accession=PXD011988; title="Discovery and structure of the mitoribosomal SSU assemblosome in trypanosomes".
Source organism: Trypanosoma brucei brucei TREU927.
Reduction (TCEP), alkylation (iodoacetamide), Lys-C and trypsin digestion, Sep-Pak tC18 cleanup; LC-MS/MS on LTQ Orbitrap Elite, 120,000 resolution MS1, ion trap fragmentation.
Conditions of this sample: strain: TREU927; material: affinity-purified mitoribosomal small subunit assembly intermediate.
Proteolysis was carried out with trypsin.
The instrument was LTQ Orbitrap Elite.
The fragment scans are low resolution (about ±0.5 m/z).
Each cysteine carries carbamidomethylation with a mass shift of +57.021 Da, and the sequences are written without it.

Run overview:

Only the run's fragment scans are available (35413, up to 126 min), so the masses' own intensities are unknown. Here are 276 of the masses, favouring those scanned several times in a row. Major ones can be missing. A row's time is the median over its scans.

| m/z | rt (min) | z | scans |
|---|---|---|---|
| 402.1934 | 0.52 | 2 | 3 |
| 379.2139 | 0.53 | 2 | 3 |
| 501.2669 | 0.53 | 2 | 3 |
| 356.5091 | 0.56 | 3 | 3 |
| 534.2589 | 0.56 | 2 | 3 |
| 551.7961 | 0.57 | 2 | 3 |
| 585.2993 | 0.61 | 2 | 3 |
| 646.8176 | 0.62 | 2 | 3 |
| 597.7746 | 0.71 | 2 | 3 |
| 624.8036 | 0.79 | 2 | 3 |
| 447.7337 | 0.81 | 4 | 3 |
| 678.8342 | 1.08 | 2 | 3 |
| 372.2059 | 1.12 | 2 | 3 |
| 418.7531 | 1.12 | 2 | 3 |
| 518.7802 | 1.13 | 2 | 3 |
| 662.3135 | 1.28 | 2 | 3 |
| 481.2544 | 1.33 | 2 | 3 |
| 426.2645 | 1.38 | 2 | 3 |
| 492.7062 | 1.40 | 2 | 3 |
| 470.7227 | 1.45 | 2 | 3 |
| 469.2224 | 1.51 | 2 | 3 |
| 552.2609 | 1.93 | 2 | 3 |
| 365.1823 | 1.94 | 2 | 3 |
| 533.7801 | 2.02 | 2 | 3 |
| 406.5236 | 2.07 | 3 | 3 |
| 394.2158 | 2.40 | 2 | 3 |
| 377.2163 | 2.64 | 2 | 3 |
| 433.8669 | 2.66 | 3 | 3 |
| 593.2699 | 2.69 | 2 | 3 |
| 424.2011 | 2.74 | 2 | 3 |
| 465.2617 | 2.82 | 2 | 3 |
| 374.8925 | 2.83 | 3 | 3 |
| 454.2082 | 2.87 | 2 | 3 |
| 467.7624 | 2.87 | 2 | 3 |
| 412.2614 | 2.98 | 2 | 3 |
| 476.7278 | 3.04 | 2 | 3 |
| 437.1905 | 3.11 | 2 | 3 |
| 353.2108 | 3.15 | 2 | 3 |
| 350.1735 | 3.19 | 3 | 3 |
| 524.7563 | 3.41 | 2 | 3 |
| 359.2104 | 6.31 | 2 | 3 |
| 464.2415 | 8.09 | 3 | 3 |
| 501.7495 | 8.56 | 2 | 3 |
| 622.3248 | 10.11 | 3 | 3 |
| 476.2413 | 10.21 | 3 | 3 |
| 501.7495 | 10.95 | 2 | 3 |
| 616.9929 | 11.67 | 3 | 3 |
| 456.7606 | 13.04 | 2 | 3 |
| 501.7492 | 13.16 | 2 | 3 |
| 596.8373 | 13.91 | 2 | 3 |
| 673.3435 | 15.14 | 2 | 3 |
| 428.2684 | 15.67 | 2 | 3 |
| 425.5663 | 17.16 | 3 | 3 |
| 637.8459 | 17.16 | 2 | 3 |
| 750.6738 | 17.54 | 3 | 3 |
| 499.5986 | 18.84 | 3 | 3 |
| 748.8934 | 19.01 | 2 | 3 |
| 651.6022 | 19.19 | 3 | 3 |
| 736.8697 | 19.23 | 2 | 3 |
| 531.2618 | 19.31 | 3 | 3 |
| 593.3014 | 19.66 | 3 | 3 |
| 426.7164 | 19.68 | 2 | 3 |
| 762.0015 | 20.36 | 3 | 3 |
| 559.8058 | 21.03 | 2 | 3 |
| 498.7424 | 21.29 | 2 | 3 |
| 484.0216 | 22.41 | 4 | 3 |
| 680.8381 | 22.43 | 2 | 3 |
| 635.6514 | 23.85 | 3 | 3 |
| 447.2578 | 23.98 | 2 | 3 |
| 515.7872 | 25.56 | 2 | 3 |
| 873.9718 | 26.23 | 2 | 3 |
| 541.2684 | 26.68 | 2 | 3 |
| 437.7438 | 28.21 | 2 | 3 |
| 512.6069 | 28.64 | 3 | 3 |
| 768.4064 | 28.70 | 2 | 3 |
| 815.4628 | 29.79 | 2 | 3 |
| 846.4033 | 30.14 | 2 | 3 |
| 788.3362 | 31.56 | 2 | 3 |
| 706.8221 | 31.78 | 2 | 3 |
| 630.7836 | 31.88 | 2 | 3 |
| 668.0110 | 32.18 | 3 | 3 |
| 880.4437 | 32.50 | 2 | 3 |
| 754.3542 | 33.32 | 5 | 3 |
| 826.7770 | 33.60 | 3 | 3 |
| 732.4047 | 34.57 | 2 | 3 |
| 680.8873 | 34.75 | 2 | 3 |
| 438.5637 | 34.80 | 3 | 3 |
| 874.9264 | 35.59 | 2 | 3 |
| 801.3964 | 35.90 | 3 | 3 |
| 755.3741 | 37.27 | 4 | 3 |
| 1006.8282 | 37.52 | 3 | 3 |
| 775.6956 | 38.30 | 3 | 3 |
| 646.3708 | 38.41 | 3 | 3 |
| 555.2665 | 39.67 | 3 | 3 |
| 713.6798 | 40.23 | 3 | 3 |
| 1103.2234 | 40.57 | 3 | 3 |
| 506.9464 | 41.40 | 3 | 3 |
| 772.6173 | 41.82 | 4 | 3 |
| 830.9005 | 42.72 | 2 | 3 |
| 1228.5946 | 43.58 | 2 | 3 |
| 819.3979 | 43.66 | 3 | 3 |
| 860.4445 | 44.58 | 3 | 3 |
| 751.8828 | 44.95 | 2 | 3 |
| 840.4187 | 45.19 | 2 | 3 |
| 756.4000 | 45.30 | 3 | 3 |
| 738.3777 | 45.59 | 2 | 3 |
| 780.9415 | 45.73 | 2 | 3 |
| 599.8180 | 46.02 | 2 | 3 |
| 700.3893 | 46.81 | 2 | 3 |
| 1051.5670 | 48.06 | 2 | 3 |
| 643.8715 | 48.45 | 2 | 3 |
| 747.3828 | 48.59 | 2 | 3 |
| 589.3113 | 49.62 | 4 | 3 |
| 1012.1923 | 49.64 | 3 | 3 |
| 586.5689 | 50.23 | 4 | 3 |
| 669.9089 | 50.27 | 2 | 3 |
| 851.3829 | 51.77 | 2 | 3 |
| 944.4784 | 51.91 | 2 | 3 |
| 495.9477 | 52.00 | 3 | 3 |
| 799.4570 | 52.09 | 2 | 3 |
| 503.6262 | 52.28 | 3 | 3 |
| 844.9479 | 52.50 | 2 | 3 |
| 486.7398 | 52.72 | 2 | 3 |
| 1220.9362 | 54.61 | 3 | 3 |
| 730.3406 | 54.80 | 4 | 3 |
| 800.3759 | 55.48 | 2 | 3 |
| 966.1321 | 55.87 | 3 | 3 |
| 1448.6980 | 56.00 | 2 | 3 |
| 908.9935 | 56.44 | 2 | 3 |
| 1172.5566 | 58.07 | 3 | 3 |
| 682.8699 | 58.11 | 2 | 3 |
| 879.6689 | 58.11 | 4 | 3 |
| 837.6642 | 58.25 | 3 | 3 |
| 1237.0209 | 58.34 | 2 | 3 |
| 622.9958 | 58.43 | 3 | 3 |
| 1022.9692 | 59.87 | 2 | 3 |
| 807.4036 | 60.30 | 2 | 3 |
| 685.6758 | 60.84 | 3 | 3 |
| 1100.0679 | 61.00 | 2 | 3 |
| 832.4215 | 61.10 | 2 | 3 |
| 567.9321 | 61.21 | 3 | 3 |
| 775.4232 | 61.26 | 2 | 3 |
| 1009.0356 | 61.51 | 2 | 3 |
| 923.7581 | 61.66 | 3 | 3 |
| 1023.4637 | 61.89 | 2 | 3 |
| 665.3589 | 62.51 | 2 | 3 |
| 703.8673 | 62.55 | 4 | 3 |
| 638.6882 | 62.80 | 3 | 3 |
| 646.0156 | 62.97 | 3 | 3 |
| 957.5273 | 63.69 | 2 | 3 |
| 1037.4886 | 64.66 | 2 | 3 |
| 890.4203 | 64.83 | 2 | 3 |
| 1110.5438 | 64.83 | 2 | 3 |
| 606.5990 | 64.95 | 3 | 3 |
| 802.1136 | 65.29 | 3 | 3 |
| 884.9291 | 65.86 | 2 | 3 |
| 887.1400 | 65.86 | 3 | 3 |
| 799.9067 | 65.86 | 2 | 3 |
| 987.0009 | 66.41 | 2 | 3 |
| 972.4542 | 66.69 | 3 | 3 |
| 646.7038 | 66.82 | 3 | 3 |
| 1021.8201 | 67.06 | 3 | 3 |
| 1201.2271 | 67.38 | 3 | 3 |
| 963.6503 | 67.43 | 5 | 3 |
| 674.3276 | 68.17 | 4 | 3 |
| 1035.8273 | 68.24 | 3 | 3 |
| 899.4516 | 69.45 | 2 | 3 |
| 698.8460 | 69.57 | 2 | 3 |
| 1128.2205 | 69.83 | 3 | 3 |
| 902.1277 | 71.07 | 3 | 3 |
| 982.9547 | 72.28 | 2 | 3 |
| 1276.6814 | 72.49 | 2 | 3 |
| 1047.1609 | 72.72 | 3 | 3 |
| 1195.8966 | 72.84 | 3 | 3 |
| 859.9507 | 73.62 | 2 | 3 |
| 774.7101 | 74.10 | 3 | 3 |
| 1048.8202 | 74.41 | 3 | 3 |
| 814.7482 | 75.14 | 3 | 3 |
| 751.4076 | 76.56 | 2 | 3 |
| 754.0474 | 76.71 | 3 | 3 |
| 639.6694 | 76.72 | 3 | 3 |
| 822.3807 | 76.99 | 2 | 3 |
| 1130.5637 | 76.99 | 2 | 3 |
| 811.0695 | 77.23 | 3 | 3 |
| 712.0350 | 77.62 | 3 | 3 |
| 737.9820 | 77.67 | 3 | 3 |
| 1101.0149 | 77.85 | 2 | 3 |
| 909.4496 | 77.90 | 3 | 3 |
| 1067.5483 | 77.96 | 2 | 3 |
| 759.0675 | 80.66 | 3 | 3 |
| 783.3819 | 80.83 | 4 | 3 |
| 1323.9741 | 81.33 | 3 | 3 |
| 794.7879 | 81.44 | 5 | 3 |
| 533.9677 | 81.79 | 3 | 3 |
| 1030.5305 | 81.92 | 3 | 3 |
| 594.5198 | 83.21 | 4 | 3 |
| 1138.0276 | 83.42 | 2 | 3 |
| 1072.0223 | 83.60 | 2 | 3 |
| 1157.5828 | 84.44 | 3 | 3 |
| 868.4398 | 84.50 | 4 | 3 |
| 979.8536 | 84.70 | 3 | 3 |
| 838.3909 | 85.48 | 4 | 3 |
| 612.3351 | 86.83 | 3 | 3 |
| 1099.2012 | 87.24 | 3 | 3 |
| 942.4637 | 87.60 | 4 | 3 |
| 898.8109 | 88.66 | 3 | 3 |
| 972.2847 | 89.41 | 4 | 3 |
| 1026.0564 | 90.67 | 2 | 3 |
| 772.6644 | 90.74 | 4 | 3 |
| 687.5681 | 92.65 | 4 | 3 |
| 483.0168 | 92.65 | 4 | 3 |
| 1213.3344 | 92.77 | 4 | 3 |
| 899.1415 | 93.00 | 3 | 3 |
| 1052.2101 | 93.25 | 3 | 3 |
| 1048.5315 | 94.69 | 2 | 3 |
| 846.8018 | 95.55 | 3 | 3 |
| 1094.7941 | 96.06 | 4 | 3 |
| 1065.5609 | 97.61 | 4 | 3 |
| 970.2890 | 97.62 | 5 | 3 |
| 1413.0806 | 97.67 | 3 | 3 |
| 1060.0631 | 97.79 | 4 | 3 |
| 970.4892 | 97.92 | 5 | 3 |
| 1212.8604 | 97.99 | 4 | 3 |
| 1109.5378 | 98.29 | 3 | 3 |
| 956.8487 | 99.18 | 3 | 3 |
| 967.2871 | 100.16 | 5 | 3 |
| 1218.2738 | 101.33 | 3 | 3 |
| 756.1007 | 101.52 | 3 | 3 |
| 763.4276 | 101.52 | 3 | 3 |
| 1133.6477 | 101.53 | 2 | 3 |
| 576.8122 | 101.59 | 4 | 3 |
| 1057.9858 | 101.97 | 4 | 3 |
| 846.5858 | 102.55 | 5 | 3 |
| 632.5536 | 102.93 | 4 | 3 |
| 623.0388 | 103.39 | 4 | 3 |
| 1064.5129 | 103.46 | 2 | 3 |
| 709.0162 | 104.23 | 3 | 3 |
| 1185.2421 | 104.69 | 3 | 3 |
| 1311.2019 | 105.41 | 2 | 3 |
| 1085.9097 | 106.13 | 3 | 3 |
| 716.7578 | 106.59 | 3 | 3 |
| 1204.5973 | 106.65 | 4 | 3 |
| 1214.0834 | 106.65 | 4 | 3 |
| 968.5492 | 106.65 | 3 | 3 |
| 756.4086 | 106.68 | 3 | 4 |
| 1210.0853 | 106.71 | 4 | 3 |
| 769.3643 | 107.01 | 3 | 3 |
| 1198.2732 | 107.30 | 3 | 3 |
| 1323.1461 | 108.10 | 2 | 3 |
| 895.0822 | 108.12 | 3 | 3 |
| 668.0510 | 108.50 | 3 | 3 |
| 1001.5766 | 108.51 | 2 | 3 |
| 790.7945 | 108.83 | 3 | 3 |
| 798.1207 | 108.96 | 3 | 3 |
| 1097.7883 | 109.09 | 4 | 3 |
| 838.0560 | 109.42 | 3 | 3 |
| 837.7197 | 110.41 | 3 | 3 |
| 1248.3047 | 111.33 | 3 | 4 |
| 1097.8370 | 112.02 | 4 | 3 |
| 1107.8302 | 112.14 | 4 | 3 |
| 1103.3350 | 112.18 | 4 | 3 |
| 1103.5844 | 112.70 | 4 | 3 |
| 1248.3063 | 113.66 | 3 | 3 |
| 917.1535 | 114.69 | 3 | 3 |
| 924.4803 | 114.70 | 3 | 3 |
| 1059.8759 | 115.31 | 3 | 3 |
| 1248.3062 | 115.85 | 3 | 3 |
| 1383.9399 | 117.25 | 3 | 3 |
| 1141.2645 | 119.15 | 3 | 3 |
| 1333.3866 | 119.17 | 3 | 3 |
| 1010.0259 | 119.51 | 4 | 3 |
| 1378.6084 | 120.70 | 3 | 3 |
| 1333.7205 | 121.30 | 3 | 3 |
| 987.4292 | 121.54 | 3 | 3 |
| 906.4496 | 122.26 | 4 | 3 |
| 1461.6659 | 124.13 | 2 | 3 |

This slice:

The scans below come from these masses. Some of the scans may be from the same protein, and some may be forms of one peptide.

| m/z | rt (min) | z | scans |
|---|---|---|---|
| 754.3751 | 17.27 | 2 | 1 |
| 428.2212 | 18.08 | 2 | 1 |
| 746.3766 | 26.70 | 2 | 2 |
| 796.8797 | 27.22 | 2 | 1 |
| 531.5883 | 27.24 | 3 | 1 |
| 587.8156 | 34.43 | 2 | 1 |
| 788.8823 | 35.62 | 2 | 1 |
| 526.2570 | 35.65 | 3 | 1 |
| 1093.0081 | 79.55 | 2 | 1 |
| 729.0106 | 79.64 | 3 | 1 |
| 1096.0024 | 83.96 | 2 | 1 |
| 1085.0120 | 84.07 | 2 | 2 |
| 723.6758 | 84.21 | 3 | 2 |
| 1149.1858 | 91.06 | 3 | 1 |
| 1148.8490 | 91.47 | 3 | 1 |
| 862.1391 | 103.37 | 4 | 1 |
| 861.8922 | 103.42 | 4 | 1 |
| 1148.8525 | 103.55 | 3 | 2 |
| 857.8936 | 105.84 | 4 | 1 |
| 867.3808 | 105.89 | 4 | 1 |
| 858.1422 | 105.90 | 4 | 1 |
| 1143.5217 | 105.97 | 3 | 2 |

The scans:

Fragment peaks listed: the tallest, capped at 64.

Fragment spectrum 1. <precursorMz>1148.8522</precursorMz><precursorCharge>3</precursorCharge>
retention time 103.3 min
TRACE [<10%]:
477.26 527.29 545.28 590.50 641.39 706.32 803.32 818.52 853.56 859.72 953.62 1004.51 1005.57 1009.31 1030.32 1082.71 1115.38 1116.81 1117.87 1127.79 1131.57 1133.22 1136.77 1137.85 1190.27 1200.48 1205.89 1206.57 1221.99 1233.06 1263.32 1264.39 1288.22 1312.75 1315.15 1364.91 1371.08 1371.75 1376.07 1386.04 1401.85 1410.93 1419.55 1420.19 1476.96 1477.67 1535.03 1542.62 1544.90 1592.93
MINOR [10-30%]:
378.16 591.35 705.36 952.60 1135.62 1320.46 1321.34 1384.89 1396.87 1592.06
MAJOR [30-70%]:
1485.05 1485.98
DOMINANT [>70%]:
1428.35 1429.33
Potential peptides:
- VYDVLSENDDMFIWLCHTAMSVLNPGDM(+15.99)R - firm, 98%
From: Uncharacterized protein (Tb10.70.4220, Q38BS2)
Interpreted peaks: 378.16 is b3, 590.50 is b5, 591.35 is y5, 705.36 is y6, 706.32 is y6 isotope, 818.52 is y7, 859.72 is y15++, 952.60 is y16++ or y24+++, 1004.51 is y9, 1005.57 is y9 isotope, 1009.31 is y17++, 1082.71 is y18++, 1135.62 is y10, 1136.77 is y10 isotope, 1205.89 is y20++, 1206.57 is y11, 1263.32 is y21++, 1320.46 is y22++, 1371.08 is b23++, 1384.89 is y23++, 1428.35 is y24++, 1485.05 is y25++, 1592.06 is y27++

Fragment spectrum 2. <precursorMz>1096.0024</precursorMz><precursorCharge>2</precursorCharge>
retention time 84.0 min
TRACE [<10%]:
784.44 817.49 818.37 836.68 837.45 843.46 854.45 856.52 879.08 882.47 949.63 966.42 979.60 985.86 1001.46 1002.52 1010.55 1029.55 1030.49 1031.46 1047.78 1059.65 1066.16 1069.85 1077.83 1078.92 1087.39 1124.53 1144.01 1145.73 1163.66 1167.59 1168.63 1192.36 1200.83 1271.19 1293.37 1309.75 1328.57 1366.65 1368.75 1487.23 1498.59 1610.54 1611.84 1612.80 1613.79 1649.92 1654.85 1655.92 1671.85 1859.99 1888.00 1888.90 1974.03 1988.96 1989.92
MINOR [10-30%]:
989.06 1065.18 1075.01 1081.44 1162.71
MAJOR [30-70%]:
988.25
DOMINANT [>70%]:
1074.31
Potential peptides: no reliable match

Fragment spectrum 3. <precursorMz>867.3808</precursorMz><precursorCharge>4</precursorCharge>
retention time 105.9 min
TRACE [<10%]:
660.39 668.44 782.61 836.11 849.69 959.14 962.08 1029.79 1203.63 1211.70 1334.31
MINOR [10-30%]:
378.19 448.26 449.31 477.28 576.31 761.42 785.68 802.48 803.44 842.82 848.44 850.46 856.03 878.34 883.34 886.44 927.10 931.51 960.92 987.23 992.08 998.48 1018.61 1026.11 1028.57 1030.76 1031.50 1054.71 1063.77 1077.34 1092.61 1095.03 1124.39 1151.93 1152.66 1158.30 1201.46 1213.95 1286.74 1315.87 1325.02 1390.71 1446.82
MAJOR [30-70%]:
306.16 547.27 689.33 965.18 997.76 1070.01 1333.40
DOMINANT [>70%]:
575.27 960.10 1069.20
Potential peptides:
- VYDVLSENDDMFIWLCHTAMSVLNPGDMR with a potassium ion in place of a proton (+37.956 Da); the site is not settled - tentative, 40%
- anything else - tentative, 60%
From: Uncharacterized protein (Tb10.70.4220, Q38BS2), if the peptide is right
Interpreted peaks: 306.16 is y2, 378.19 is b3, 477.28 is b4, 575.27 is y5, 576.31 is y5 isotope, 689.33 is y6, 802.48 is y7, 803.44 is y7 isotope, 883.34 is b14++ or y8-H2O, 960.10 is y24+++, 997.76 is y25+++, 1030.76 is y26+++, 1069.20 is y27+++, 1333.40 is b22++, 1446.82 is b24++

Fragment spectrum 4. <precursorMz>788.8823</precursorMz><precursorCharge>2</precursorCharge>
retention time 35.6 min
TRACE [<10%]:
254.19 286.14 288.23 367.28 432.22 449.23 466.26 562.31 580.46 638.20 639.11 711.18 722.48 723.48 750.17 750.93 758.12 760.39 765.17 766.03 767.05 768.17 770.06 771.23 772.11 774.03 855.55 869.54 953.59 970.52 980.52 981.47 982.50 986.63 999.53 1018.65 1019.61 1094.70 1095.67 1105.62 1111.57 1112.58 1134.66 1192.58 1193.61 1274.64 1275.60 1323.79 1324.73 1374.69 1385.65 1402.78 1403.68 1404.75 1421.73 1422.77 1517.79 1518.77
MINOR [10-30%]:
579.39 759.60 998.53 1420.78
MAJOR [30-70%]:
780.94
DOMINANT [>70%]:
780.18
Potential peptides:
- RPMSSYFELYQR - firm, 99%
From: Uncharacterized protein (Tb10.70.4220, Q38BS2)
Interpreted peaks: 254.19 is b2, 367.28 is b3-H2O, 449.23 is y3-NH3, 562.31 is y4-NH3, 579.39 is y4, 580.46 is y4 isotope, 722.48 is b6, 723.48 is b6 isotope, 780.18 is parent-H2O++, 855.55 is y6, 869.54 is b7, 970.52 is a8, 980.52 is b8-H2O, 981.47 is b8-NH3, 982.50 is b8-NH3 isotope, 998.53 is b8, 999.53 is b8 isotope, 1094.70 is b9-NH3, 1095.67 is b9-NH3 isotope, 1105.62 is y8, 1111.57 is b9, 1112.58 is b9 isotope, 1192.58 is y9, 1193.61 is y9 isotope, 1274.64 is b10, 1275.60 is b10 isotope, 1323.79 is y10, 1324.73 is y10 isotope, 1385.65 is b11-NH3, 1420.78 is y11, 1421.73 is y11 isotope

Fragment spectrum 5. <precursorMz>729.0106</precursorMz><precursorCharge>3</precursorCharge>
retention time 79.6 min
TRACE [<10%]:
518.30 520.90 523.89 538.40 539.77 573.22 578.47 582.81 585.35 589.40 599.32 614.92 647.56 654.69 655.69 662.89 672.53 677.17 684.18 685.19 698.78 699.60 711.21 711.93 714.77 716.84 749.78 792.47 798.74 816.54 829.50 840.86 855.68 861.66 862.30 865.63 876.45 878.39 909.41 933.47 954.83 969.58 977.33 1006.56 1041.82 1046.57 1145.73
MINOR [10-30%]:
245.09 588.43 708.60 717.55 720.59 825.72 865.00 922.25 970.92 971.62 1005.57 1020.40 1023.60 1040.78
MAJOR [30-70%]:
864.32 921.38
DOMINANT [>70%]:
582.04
Potential peptides:
- SEAM(+15.99)TPWGFPPLFQFEER - good, 90%
From: Uncharacterized protein (Tb10.70.4220, Q38BS2)
Interpreted peaks: 518.30 is b5-H2O, 582.04 is y9++, 655.69 is y10++, 684.18 is y11++, 708.60 is y5, 825.72 is y13++, 855.68 is y6, 1005.57 is b9-H2O, 1006.56 is b9-H2O isotope, 1023.60 is b9, 1040.78 is y17-H2O++

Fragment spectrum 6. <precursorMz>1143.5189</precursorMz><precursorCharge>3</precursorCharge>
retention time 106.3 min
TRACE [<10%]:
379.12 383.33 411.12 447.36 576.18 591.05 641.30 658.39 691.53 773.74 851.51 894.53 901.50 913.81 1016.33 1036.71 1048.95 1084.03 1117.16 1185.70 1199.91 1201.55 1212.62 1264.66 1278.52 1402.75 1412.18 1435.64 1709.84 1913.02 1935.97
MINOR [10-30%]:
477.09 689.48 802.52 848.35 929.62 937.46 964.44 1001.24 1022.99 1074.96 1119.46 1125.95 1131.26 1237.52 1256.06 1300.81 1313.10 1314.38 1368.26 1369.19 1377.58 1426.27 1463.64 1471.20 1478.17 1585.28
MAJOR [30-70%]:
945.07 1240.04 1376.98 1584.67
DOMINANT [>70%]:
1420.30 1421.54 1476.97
Compared with scan 1, the neutral mass is about 16.00 Da lighter. Moved by the same mass, divided by the ion's charge: that scan's y6 to 689.48, y7 to 802.52, y10 to 1119.46, y15++ to 851.51, y18++ to 1074.96.
Potential peptides:
- VYDVLSENDDMFIWLCHTAMSVLNPGDMR - good, 90%
From: Uncharacterized protein (Tb10.70.4220, Q38BS2)
Interpreted peaks: 477.09 is b4, 641.30 is b11++, 689.48 is y6, 802.52 is y7, 851.51 is y15++, 901.50 is y8, 1001.24 is y17++ or b16++, 1074.96 is y18++, 1119.46 is y10, 1131.26 is y19-H2O++, 1264.66 is b21++, 1314.38 is b22++, 1376.98 is y23++, 1420.30 is y24++, 1476.97 is y25++, 1709.84 is b14-H2O

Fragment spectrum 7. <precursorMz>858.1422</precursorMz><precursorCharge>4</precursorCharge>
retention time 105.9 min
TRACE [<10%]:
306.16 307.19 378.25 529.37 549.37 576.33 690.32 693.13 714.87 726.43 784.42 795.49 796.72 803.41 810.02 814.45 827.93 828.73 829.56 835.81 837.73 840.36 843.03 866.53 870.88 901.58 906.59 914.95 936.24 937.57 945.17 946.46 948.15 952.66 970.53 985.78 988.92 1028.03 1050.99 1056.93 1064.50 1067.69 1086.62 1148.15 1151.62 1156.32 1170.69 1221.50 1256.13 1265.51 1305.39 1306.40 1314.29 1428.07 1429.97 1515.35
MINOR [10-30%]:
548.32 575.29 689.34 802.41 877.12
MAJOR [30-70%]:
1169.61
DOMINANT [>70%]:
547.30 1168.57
Compared with scan 6, this peptide measures about 1.00 Da heavier. Shared peaks include scan 6's y6, y7 and y8.
Potential peptides:
- VYDVLSEN(+0.98)DDMFIWLCHTAMSVLNPGDMR - fair, 65%
- VYDVLSENDDMFIWLCHTAMSVLNPGDMR with an M+1 precursor - speculative, 10%
- anything else - speculative, 25%
From: Uncharacterized protein (Tb10.70.4220, Q38BS2), if the peptide is right
Interpreted peaks, assuming the first: 306.16 is y2, 378.25 is b3, 575.29 is y5, 576.33 is y5 isotope, 689.34 is y6, 690.32 is y6 isotope, 784.42 is y7-H2O, 802.41 is y7, 803.41 is y7 isotope, 901.58 is y8, 970.53 is y9-H2O, 1151.62 is b10, 1156.32 is b19++, 1221.50 is b20++, 1256.13 is b21-H2O++

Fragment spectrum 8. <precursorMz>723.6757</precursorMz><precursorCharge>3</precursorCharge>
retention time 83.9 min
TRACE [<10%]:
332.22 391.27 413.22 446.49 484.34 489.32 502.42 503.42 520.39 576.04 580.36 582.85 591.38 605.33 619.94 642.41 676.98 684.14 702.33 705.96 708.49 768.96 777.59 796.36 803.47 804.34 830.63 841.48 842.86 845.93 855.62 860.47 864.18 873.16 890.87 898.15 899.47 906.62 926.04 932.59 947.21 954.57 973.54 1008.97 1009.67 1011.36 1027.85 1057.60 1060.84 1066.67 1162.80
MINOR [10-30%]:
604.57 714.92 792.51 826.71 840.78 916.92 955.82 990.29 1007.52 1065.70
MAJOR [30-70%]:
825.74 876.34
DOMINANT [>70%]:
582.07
Relative to scan 5, this peptide measures about 16.00 Da lighter. Shared peaks include that scan's y5, y6, y9++, y11++ and y13++. Moved by the same mass: that scan's b9 to 1007.52.
Potential peptides:
- SEAMTPWGFPPLFQFEER - firm, 99%
From: Uncharacterized protein (Tb10.70.4220, Q38BS2)
Interpreted peaks: 502.42 is b5-H2O, 520.39 is b5, 580.36 is y4, 582.07 is y9++, 684.14 is y11++, 708.49 is y5, 803.47 is b7, 825.74 is y13++, 855.62 is y6, 860.47 is b8, 876.34 is y14++, 1007.52 is b9, 1065.70 is y8, 1066.67 is y8 isotope, 1162.80 is y9

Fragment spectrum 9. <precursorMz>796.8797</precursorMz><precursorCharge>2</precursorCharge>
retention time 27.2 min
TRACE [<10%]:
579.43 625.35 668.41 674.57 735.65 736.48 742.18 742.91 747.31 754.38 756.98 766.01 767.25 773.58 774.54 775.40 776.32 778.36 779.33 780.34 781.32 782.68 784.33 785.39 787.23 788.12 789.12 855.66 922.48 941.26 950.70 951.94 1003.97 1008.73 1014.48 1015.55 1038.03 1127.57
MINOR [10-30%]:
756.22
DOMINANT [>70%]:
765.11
Potential peptides:
- RPM(+15.99)SSYFELYQR - good, 90%
From: Uncharacterized protein (Tb10.70.4220, Q38BS2)
Interpreted peaks: 579.43 is y4, 788.12 is parent-H2O++, 1014.48 is b8, 1015.55 is b8 isotope

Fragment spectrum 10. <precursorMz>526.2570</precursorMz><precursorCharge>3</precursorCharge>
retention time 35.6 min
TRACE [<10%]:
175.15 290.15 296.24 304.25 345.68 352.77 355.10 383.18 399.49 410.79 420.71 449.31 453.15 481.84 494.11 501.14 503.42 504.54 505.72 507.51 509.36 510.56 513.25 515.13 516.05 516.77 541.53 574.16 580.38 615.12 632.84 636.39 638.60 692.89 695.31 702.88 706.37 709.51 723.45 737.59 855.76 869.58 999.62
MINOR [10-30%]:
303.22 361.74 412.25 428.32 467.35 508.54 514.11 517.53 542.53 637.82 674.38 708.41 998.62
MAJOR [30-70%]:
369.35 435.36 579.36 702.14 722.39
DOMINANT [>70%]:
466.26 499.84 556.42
Same neutral mass as scan 4, at another charge and at about the same time. Shared peaks include that scan's b6, b7, b8 and y4.
Potential peptides:
- RPMSSYFELYQR - firm, 99%
From: Uncharacterized protein (Tb10.70.4220, Q38BS2)
Interpreted peaks: 175.15 is y1, 290.15 is y4++, 303.22 is y2, 361.74 is b6++, 428.32 is y6++, 435.36 is b7++, 449.31 is y3-NH3, 466.26 is y3, 467.35 is y3 isotope, 499.84 is b8++, 556.42 is b9++, 579.36 is y4, 580.38 is y4 isotope, 637.82 is b10++, 692.89 is b11-H2O++, 702.14 is b11++, 708.41 is y5, 709.51 is y5 isotope, 722.39 is b6, 723.45 is b6 isotope, 869.58 is b7, 998.62 is b8, 999.62 is b8 isotope

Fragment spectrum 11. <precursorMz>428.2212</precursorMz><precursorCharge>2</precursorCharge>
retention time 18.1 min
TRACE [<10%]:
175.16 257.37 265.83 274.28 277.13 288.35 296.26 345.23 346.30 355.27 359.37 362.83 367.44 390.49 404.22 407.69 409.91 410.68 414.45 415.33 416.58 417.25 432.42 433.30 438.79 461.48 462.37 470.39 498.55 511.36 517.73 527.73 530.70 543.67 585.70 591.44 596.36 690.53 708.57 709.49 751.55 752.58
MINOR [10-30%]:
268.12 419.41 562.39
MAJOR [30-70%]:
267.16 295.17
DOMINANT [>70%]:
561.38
Potential peptides:
- FFESAVR - firm, 99%
From: Uncharacterized protein (Tb10.70.4220, Q38BS2)
Interpreted peaks: 175.16 is y1, 267.16 is a2, 274.28 is y2, 277.13 is b2-H2O, 295.17 is b2, 345.23 is y3, 419.41 is parent-H2O++, 432.42 is y4, 561.38 is y5, 562.39 is y5 isotope

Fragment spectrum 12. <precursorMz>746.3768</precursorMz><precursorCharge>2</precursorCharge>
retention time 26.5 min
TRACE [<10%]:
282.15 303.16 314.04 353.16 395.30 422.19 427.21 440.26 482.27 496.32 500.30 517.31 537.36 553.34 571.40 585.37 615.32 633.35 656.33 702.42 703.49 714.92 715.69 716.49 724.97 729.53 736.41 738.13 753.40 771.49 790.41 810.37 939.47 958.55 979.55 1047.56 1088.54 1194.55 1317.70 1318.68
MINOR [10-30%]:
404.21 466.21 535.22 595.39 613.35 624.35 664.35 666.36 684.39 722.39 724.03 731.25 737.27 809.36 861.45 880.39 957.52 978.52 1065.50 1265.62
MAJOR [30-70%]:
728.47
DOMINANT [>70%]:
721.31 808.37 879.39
Potential peptides:
- ILAESVASGEMTQR - firm, 99%
From: Uncharacterized protein (Tb10.70.4220, Q38BS2)
Interpreted peaks: 303.16 is y2, 404.21 is y3, 427.21 is b4, 440.26 is y8++, 496.32 is b5-H2O, 517.31 is y4-H2O, 535.22 is y4, 585.37 is a6, 595.39 is b6-H2O, 613.35 is b6, 624.35 is y12-H2O++, 633.35 is y12++, 664.35 is y5, 666.36 is b7-H2O, 684.39 is b7, 721.31 is y6, 722.39 is y6 isotope, 737.27 is parent-H2O++, 753.40 is b8-H2O, 771.49 is b8, 790.41 is y7-H2O, 808.37 is y7, 809.36 is y7 isotope, 861.45 is y8-H2O, 879.39 is y8, 880.39 is y8 isotope, 939.47 is b10-H2O, 957.52 is b10, 958.55 is b10 isotope, 978.52 is y9, 979.55 is y9 isotope, 1047.56 is y10-H2O, 1065.50 is y10, 1088.54 is b11, 1194.55 is y11, 1265.62 is y12, 1317.70 is b13, 1318.68 is b13 isotope

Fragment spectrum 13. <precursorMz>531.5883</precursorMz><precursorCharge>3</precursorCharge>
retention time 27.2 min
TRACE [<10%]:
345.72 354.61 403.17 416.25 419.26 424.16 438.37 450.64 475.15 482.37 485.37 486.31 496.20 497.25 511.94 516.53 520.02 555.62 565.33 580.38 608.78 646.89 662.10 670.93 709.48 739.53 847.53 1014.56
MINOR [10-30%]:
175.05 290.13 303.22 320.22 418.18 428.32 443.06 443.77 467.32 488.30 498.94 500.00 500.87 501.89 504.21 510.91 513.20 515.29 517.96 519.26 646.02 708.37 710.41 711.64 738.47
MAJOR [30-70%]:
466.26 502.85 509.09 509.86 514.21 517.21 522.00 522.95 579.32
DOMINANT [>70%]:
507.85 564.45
Against scan 4, this peptide measures about 15.99 Da heavier. The peaks in common include that scan's y4. Moved by the same mass: scan 4's b6 to 738.47, b8 to 1014.56.
Potential peptides:
- RPM(+15.99)SSYFELYQR - firm, 99%
From: Uncharacterized protein (Tb10.70.4220, Q38BS2)
Interpreted peaks: 175.05 is y1, 290.13 is y4++, 303.22 is y2, 354.61 is y5++, 428.32 is y6++, 466.26 is y3, 467.32 is y3 isotope, 488.30 is b4, 498.94 is b8-H2O++, 507.85 is b8++, 564.45 is b9++, 579.32 is y4, 580.38 is y4 isotope, 646.02 is b10++, 708.37 is y5, 709.48 is y5 isotope, 738.47 is b6, 739.53 is b6 isotope, 1014.56 is b8

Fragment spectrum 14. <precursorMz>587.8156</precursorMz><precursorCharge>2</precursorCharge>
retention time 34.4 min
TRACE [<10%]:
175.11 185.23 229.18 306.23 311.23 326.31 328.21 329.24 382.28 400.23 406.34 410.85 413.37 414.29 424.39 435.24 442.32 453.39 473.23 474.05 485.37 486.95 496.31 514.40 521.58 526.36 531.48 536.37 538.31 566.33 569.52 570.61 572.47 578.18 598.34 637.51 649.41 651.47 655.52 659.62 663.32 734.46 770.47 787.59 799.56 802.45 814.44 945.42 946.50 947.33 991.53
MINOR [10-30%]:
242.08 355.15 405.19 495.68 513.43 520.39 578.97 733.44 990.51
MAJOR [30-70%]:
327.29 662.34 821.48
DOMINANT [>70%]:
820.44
Potential peptides:
- LAGISAAADVMR - firm, 99%
From: Uncharacterized protein (Tb10.70.4220, Q38BS2)
Interpreted peaks: 175.11 is y1, 185.23 is b2, 242.08 is b3, 306.23 is y2, 327.29 is a4, 355.15 is b4, 405.19 is y3, 406.34 is y3 isotope, 414.29 is a5, 424.39 is b5-H2O, 442.32 is b5, 495.68 is y10++, 513.43 is b6, 514.40 is b6 isotope, 520.39 is y4, 521.58 is y4 isotope, 566.33 is b7-H2O, 578.97 is parent-H2O++, 637.51 is b8-H2O, 655.52 is b8, 662.34 is y6, 663.32 is y6 isotope, 733.44 is y7, 734.46 is y7 isotope, 770.47 is b9, 802.45 is y8-H2O, 820.44 is y8, 821.48 is y8 isotope, 990.51 is y10, 991.53 is y10 isotope

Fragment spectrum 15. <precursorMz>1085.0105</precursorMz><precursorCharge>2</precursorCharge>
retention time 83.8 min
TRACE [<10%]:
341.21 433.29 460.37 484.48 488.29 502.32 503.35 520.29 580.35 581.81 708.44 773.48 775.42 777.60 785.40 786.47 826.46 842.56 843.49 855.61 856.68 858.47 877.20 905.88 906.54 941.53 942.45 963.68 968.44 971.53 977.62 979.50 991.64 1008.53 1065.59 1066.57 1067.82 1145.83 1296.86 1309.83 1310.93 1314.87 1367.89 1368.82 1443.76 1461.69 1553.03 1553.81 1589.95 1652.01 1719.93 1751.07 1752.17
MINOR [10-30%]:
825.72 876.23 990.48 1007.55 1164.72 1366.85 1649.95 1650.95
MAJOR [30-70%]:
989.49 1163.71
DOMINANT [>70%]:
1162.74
The same neutral mass as scan 8, at another charge and at about the same time. Shared peaks include that scan's b9, y4, y5, y6, y8, y9, y13++ and y14++.
Potential peptides:
- SEAMTPWGFPPLFQFEER - firm, 99%
From: Uncharacterized protein (Tb10.70.4220, Q38BS2)
Interpreted peaks: 433.29 is y3, 502.32 is b5-H2O, 520.29 is b5, 580.35 is y4, 708.44 is y5, 785.40 is b7-H2O, 786.47 is b7-H2O isotope, 825.72 is y13++, 842.56 is b8-H2O, 843.49 is b8-H2O isotope, 855.61 is y6, 856.68 is y6 isotope, 876.23 is y14++, 941.53 is y15++, 989.49 is b9-H2O, 990.48 is b9-H2O isotope, 1007.55 is b9, 1008.53 is b9 isotope, 1065.59 is y8, 1066.57 is y8 isotope, 1162.74 is y9, 1163.71 is y9 isotope, 1309.83 is y10, 1310.93 is y10 isotope, 1314.87 is b12, 1366.85 is y11, 1367.89 is y11 isotope, 1443.76 is b13-H2O, 1461.69 is b13, 1649.95 is y13, 1650.95 is y13 isotope, 1719.93 is b15-NH3

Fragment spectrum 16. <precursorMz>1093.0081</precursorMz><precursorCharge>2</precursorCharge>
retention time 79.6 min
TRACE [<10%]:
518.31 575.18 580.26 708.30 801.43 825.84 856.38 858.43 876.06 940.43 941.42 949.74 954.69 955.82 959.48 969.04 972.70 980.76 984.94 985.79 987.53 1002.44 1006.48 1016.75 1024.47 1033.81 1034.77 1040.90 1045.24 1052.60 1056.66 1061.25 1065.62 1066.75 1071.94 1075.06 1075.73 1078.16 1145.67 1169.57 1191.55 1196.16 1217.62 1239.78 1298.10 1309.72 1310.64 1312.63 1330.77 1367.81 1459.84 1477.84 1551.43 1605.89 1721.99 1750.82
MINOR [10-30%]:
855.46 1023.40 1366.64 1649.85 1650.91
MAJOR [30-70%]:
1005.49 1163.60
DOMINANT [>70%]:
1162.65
Same neutral mass as scan 5, in a different charge state and at about the same time. Shared peaks include scan 5's b9, y5 and y6.
Potential peptides:
- SEAM(+15.99)TPWGFPPLFQFEER - firm, 99%
From: Uncharacterized protein (Tb10.70.4220, Q38BS2)
Interpreted peaks: 518.31 is b5-H2O, 580.26 is y4, 708.30 is y5, 801.43 is b7-H2O, 855.46 is y6, 856.38 is y6 isotope, 858.43 is b8-H2O, 876.06 is y14++, 1005.49 is b9-H2O, 1006.48 is b9-H2O isotope, 1023.40 is b9, 1024.47 is b9 isotope, 1065.62 is y8, 1066.75 is y8 isotope, 1145.67 is y9-NH3, 1162.65 is y9, 1163.60 is y9 isotope, 1217.62 is b11, 1309.72 is y10, 1310.64 is y10 isotope, 1312.63 is b12-H2O, 1330.77 is b12, 1366.64 is y11, 1367.81 is y11 isotope, 1459.84 is b13-H2O, 1477.84 is b13, 1605.89 is b14, 1649.85 is y13, 1650.91 is y13 isotope, 1750.82 is y14

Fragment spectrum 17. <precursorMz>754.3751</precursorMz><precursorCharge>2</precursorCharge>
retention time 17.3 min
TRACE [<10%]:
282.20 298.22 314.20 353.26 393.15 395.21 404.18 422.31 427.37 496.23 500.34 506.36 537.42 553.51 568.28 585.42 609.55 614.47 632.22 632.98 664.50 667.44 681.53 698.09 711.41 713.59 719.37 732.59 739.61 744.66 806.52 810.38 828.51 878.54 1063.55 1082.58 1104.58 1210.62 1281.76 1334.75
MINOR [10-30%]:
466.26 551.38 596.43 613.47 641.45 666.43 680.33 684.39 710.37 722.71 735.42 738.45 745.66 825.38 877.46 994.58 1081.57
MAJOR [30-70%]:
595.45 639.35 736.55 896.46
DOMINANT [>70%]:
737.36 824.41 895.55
Compared with scan 12, this peptide measures about 16.00 Da heavier. Recurring here: scan 12's b4, b6, b7 and y3. Shifted by that mass: scan 12's b11 to 1104.58, y4 to 551.38, y5 to 680.33, y6 to 737.36, y7 to 824.41.
Potential peptides:
- ILAESVASGEM(+15.99)TQR - firm, 99%
From: Uncharacterized protein (Tb10.70.4220, Q38BS2)
Interpreted peaks: 298.22 is b3, 404.18 is y3, 427.37 is b4, 496.23 is b5-H2O, 551.38 is y4, 585.42 is a6, 595.45 is b6-H2O, 596.43 is b6-H2O isotope, 613.47 is b6, 614.47 is b6 isotope, 641.45 is y12++, 666.43 is b7-H2O, 667.44 is b7-H2O isotope, 680.33 is y5, 684.39 is b7, 698.09 is y13++, 719.37 is y6-H2O, 737.36 is y6, 738.45 is y6 isotope, 745.66 is parent-H2O++, 806.52 is y7-H2O, 810.38 is b9-H2O, 824.41 is y7, 825.38 is y7 isotope, 828.51 is b9, 877.46 is y8-H2O, 895.55 is y8, 896.46 is y8 isotope, 994.58 is y9, 1063.55 is y10-H2O, 1081.57 is y10, 1082.58 is y10 isotope, 1104.58 is b11, 1210.62 is y11, 1281.76 is y12

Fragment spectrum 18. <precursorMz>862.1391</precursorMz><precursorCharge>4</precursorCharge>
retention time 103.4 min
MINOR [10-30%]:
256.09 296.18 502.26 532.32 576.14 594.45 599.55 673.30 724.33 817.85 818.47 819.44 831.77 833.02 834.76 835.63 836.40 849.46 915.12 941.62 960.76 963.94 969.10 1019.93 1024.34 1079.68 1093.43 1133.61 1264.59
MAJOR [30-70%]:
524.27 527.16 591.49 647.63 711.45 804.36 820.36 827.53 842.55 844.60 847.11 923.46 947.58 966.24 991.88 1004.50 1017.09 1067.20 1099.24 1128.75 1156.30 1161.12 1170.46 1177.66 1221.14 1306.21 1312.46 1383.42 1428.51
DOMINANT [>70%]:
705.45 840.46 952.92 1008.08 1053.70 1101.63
Potential peptides:
- VYDVLSENDDMFIWLCHTAMSVLNPGDM(+15.99)R with an M+1 precursor - fair, 80%
- anything else - speculative, 20%
From: Uncharacterized protein (Tb10.70.4220, Q38BS2), if the peptide is right
Interpreted peaks: 591.49 is y5, 673.30 is y17+++, 705.45 is y6, 804.36 is y20+++, 818.47 is y7, 842.55 is y21+++, 1004.50 is y9, 1133.61 is b10-NH3, 1221.14 is b20++, 1264.59 is b21++ or b11-NH3, 1428.51 is y24++ or b12

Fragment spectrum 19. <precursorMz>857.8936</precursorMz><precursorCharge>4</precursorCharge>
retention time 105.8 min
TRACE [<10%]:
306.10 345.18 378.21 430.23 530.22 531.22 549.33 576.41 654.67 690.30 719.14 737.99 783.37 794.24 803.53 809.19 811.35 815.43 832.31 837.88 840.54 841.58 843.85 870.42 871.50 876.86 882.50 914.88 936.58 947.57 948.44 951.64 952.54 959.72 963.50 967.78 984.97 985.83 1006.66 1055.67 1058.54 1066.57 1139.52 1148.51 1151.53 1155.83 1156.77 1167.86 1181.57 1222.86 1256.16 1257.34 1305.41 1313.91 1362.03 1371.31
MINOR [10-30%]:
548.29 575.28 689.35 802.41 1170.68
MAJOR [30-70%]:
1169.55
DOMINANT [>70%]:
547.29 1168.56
Against scan 1, the neutral mass is about 15.99 Da lighter. The peaks in common include scan 1's b3. Shifted by that mass: that scan's y5 to 575.28, y6 to 689.35, y7 to 802.41.
Potential peptides:
- VYDVLSENDDMFIWLCHTAMSVLNPGDMR - good, 90%
From: Uncharacterized protein (Tb10.70.4220, Q38BS2)
Interpreted peaks: 306.10 is y2, 378.21 is b3, 575.28 is y5, 576.41 is y5 isotope, 689.35 is y6, 690.30 is y6 isotope, 802.41 is y7, 803.53 is y7 isotope

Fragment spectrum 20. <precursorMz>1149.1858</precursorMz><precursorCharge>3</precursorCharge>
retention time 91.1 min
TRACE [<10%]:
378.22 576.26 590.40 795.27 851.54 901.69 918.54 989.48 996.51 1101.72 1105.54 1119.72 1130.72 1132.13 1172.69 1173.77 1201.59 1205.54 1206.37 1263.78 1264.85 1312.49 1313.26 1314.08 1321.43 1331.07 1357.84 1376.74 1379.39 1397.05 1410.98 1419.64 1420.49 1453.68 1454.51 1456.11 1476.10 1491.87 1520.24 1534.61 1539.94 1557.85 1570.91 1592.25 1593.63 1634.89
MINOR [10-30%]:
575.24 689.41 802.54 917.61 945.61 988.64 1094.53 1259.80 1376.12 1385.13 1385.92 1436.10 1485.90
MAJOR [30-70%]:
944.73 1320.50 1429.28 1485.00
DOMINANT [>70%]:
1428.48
Potential peptides: not identified

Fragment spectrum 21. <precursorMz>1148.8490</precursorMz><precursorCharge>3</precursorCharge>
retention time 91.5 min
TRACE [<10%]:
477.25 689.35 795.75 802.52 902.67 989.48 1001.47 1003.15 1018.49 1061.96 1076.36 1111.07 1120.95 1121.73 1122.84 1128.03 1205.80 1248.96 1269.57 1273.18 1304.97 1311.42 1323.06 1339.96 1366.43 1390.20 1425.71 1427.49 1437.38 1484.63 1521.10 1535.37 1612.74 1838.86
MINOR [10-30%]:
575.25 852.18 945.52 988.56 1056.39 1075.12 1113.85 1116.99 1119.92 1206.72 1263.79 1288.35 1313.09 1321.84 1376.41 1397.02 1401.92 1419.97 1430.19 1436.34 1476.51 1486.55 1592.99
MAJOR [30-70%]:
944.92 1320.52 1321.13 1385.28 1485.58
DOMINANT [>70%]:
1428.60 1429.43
Compared with scan 19, this peptide measures about 15.98 Da heavier. Shared peaks include that scan's y5, y6 and y7.
Potential peptides:
- VYDVLSENDDM(+15.99)FIWLCHTAMSVLNPGDMR - fair, 70%
- VYDVLSENDDMFIWLCHTAM(+15.99)SVLNPGDMR - speculative, 20%
From: Uncharacterized protein (Tb10.70.4220, Q38BS2)
Interpreted peaks, assuming the first: 477.25 is b4, 575.25 is y5, 689.35 is y6, 802.52 is y7, 944.92 is y16++, 988.56 is y9, 989.48 is y9 isotope, 1001.47 is y17++, 1018.49 is b9-NH3, 1128.03 is b18++, 1205.80 is y20++, 1269.57 is a11, 1313.09 is b22-H2O++, 1320.52 is y22++, 1321.84 is b22++, 1428.60 is y13, 1838.86 is b15-H2O

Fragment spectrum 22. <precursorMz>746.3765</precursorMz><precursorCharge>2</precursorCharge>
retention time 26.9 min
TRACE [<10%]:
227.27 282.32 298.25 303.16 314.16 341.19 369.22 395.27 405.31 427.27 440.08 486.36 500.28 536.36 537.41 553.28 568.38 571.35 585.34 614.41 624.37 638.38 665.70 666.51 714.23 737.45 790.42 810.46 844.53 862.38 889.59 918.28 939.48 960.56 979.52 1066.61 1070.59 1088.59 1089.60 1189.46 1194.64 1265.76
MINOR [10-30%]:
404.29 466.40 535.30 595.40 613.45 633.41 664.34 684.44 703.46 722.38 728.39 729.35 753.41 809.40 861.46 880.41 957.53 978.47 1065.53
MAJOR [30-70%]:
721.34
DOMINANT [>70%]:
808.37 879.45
Same precursor as scan 12 and at about the same time. Shared peaks include that scan's y6, y7, y8, y9, y10, y11, y12 and y12++.
Potential peptides:
- ILAESVASGEMTQR - firm, 99%
From: Uncharacterized protein (Tb10.70.4220, Q38BS2)
Interpreted peaks: 227.27 is b2, 298.25 is b3, 303.16 is y2, 404.29 is y3, 405.31 is y3 isotope, 427.27 is b4, 486.36 is a5, 535.30 is y4, 536.36 is y4 isotope, 585.34 is a6, 595.40 is b6-H2O, 613.45 is b6, 614.41 is b6 isotope, 633.41 is y12++, 664.34 is y5, 666.51 is b7-H2O, 684.44 is b7, 721.34 is y6, 722.38 is y6 isotope, 737.45 is parent-H2O++, 753.41 is b8-H2O, 790.42 is y7-H2O, 808.37 is y7, 809.40 is y7 isotope, 861.46 is y8-H2O, 879.45 is y8, 880.41 is y8 isotope, 939.48 is b10-H2O, 957.53 is b10, 960.56 is y9-H2O, 978.47 is y9, 979.52 is y9 isotope, 1065.53 is y10, 1066.61 is y10 isotope, 1070.59 is b11-H2O, 1088.59 is b11, 1089.60 is b11 isotope, 1189.46 is b12, 1194.64 is y11, 1265.76 is y12

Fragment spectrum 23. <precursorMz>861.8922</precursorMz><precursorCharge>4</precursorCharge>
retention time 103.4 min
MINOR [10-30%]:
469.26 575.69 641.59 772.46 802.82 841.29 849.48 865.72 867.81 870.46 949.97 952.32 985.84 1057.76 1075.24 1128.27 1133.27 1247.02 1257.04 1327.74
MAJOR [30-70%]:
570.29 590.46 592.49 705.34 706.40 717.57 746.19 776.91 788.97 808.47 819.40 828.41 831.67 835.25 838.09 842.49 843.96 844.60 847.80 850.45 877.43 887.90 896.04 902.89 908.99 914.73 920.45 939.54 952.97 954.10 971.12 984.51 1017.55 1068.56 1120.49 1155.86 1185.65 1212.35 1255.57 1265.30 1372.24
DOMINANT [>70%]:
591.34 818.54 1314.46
The same neutral mass as scan 1, in a different charge state and at about the same time. Shared peaks include that scan's b5, y5, y6 and y7.
Potential peptides:
- VYDVLSENDDMFIWLCHTAMSVLNPGDM(+15.99)R - good, 90%
From: Uncharacterized protein (Tb10.70.4220, Q38BS2)
Interpreted peaks: 590.46 is b5, 591.34 is y5, 592.49 is y5 isotope, 641.59 is b11++, 705.34 is y6, 802.82 is y14++, 818.54 is y7, 819.40 is y7 isotope, 920.45 is b8, 1120.49 is b18++, 1155.86 is b19++, 1314.46 is b22++

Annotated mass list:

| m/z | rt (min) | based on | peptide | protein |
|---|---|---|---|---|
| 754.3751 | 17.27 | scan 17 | ILAESVASGEM(+15.99)TQR | Uncharacterized protein (Q38BS2) |
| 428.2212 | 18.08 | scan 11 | FFESAVR | Uncharacterized protein (Q38BS2) |
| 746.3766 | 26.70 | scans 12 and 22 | ILAESVASGEMTQR | Uncharacterized protein (Q38BS2) |
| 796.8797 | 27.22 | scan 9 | RPM(+15.99)SSYFELYQR | Uncharacterized protein (Q38BS2) |
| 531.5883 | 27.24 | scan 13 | RPM(+15.99)SSYFELYQR | Uncharacterized protein (Q38BS2) |
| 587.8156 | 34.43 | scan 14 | LAGISAAADVMR | Uncharacterized protein (Q38BS2) |
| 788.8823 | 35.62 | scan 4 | RPMSSYFELYQR | Uncharacterized protein (Q38BS2) |
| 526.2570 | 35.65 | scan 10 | RPMSSYFELYQR | Uncharacterized protein (Q38BS2) |
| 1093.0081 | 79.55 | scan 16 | SEAM(+15.99)TPWGFPPLFQFEER | Uncharacterized protein (Q38BS2) |
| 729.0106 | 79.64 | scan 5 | SEAM(+15.99)TPWGFPPLFQFEER | Uncharacterized protein (Q38BS2) |
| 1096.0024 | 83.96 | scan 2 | not assigned | - |
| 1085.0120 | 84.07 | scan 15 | SEAMTPWGFPPLFQFEER | Uncharacterized protein (Q38BS2) |
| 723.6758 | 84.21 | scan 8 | SEAMTPWGFPPLFQFEER | Uncharacterized protein (Q38BS2) |
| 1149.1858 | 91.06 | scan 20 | not assigned | - |
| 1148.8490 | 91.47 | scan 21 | VYDVLSENDDM(+15.99)FIWLCHTAMSVLNPGDMR (site uncertain) | Uncharacterized protein (Q38BS2) |
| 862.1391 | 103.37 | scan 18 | VYDVLSENDDMFIWLCHTAMSVLNPGDM(+15.99)R with an M+1 precursor (uncertain) | Uncharacterized protein (Q38BS2), if the peptide is right |
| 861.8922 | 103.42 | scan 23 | VYDVLSENDDMFIWLCHTAMSVLNPGDM(+15.99)R | Uncharacterized protein (Q38BS2) |
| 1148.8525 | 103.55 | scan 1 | VYDVLSENDDMFIWLCHTAMSVLNPGDM(+15.99)R | Uncharacterized protein (Q38BS2) |
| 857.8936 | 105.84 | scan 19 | VYDVLSENDDMFIWLCHTAMSVLNPGDMR | Uncharacterized protein (Q38BS2) |
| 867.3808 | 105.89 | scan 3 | VYDVLSENDDMFIWLCHTAMSVLNPGDMR with a potassium ion in place of a proton (+37.956 Da); the site is not settled (only a guess) | Uncharacterized protein (Q38BS2), if the peptide is right |
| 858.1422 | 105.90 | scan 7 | VYDVLSEN(+0.98)DDMFIWLCHTAMSVLNPGDMR (uncertain) | Uncharacterized protein (Q38BS2), if the peptide is right |
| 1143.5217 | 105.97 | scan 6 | VYDVLSENDDMFIWLCHTAMSVLNPGDMR | Uncharacterized protein (Q38BS2) |

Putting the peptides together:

- Scans 1, 4, 5, 6, 8, 9, 10, 11, 12, 13, 14, 15, 16, 17, 19, 21, 22 and 23: 6 peptides of Uncharacterized protein (Tb10.70.4220, Q38BS2). These scans cover residues 109-137, 147-160, 165-171, 191-202, 209-220 and 225-242 of its 307 residues. Scans 3, 7 and 18 may belong here too.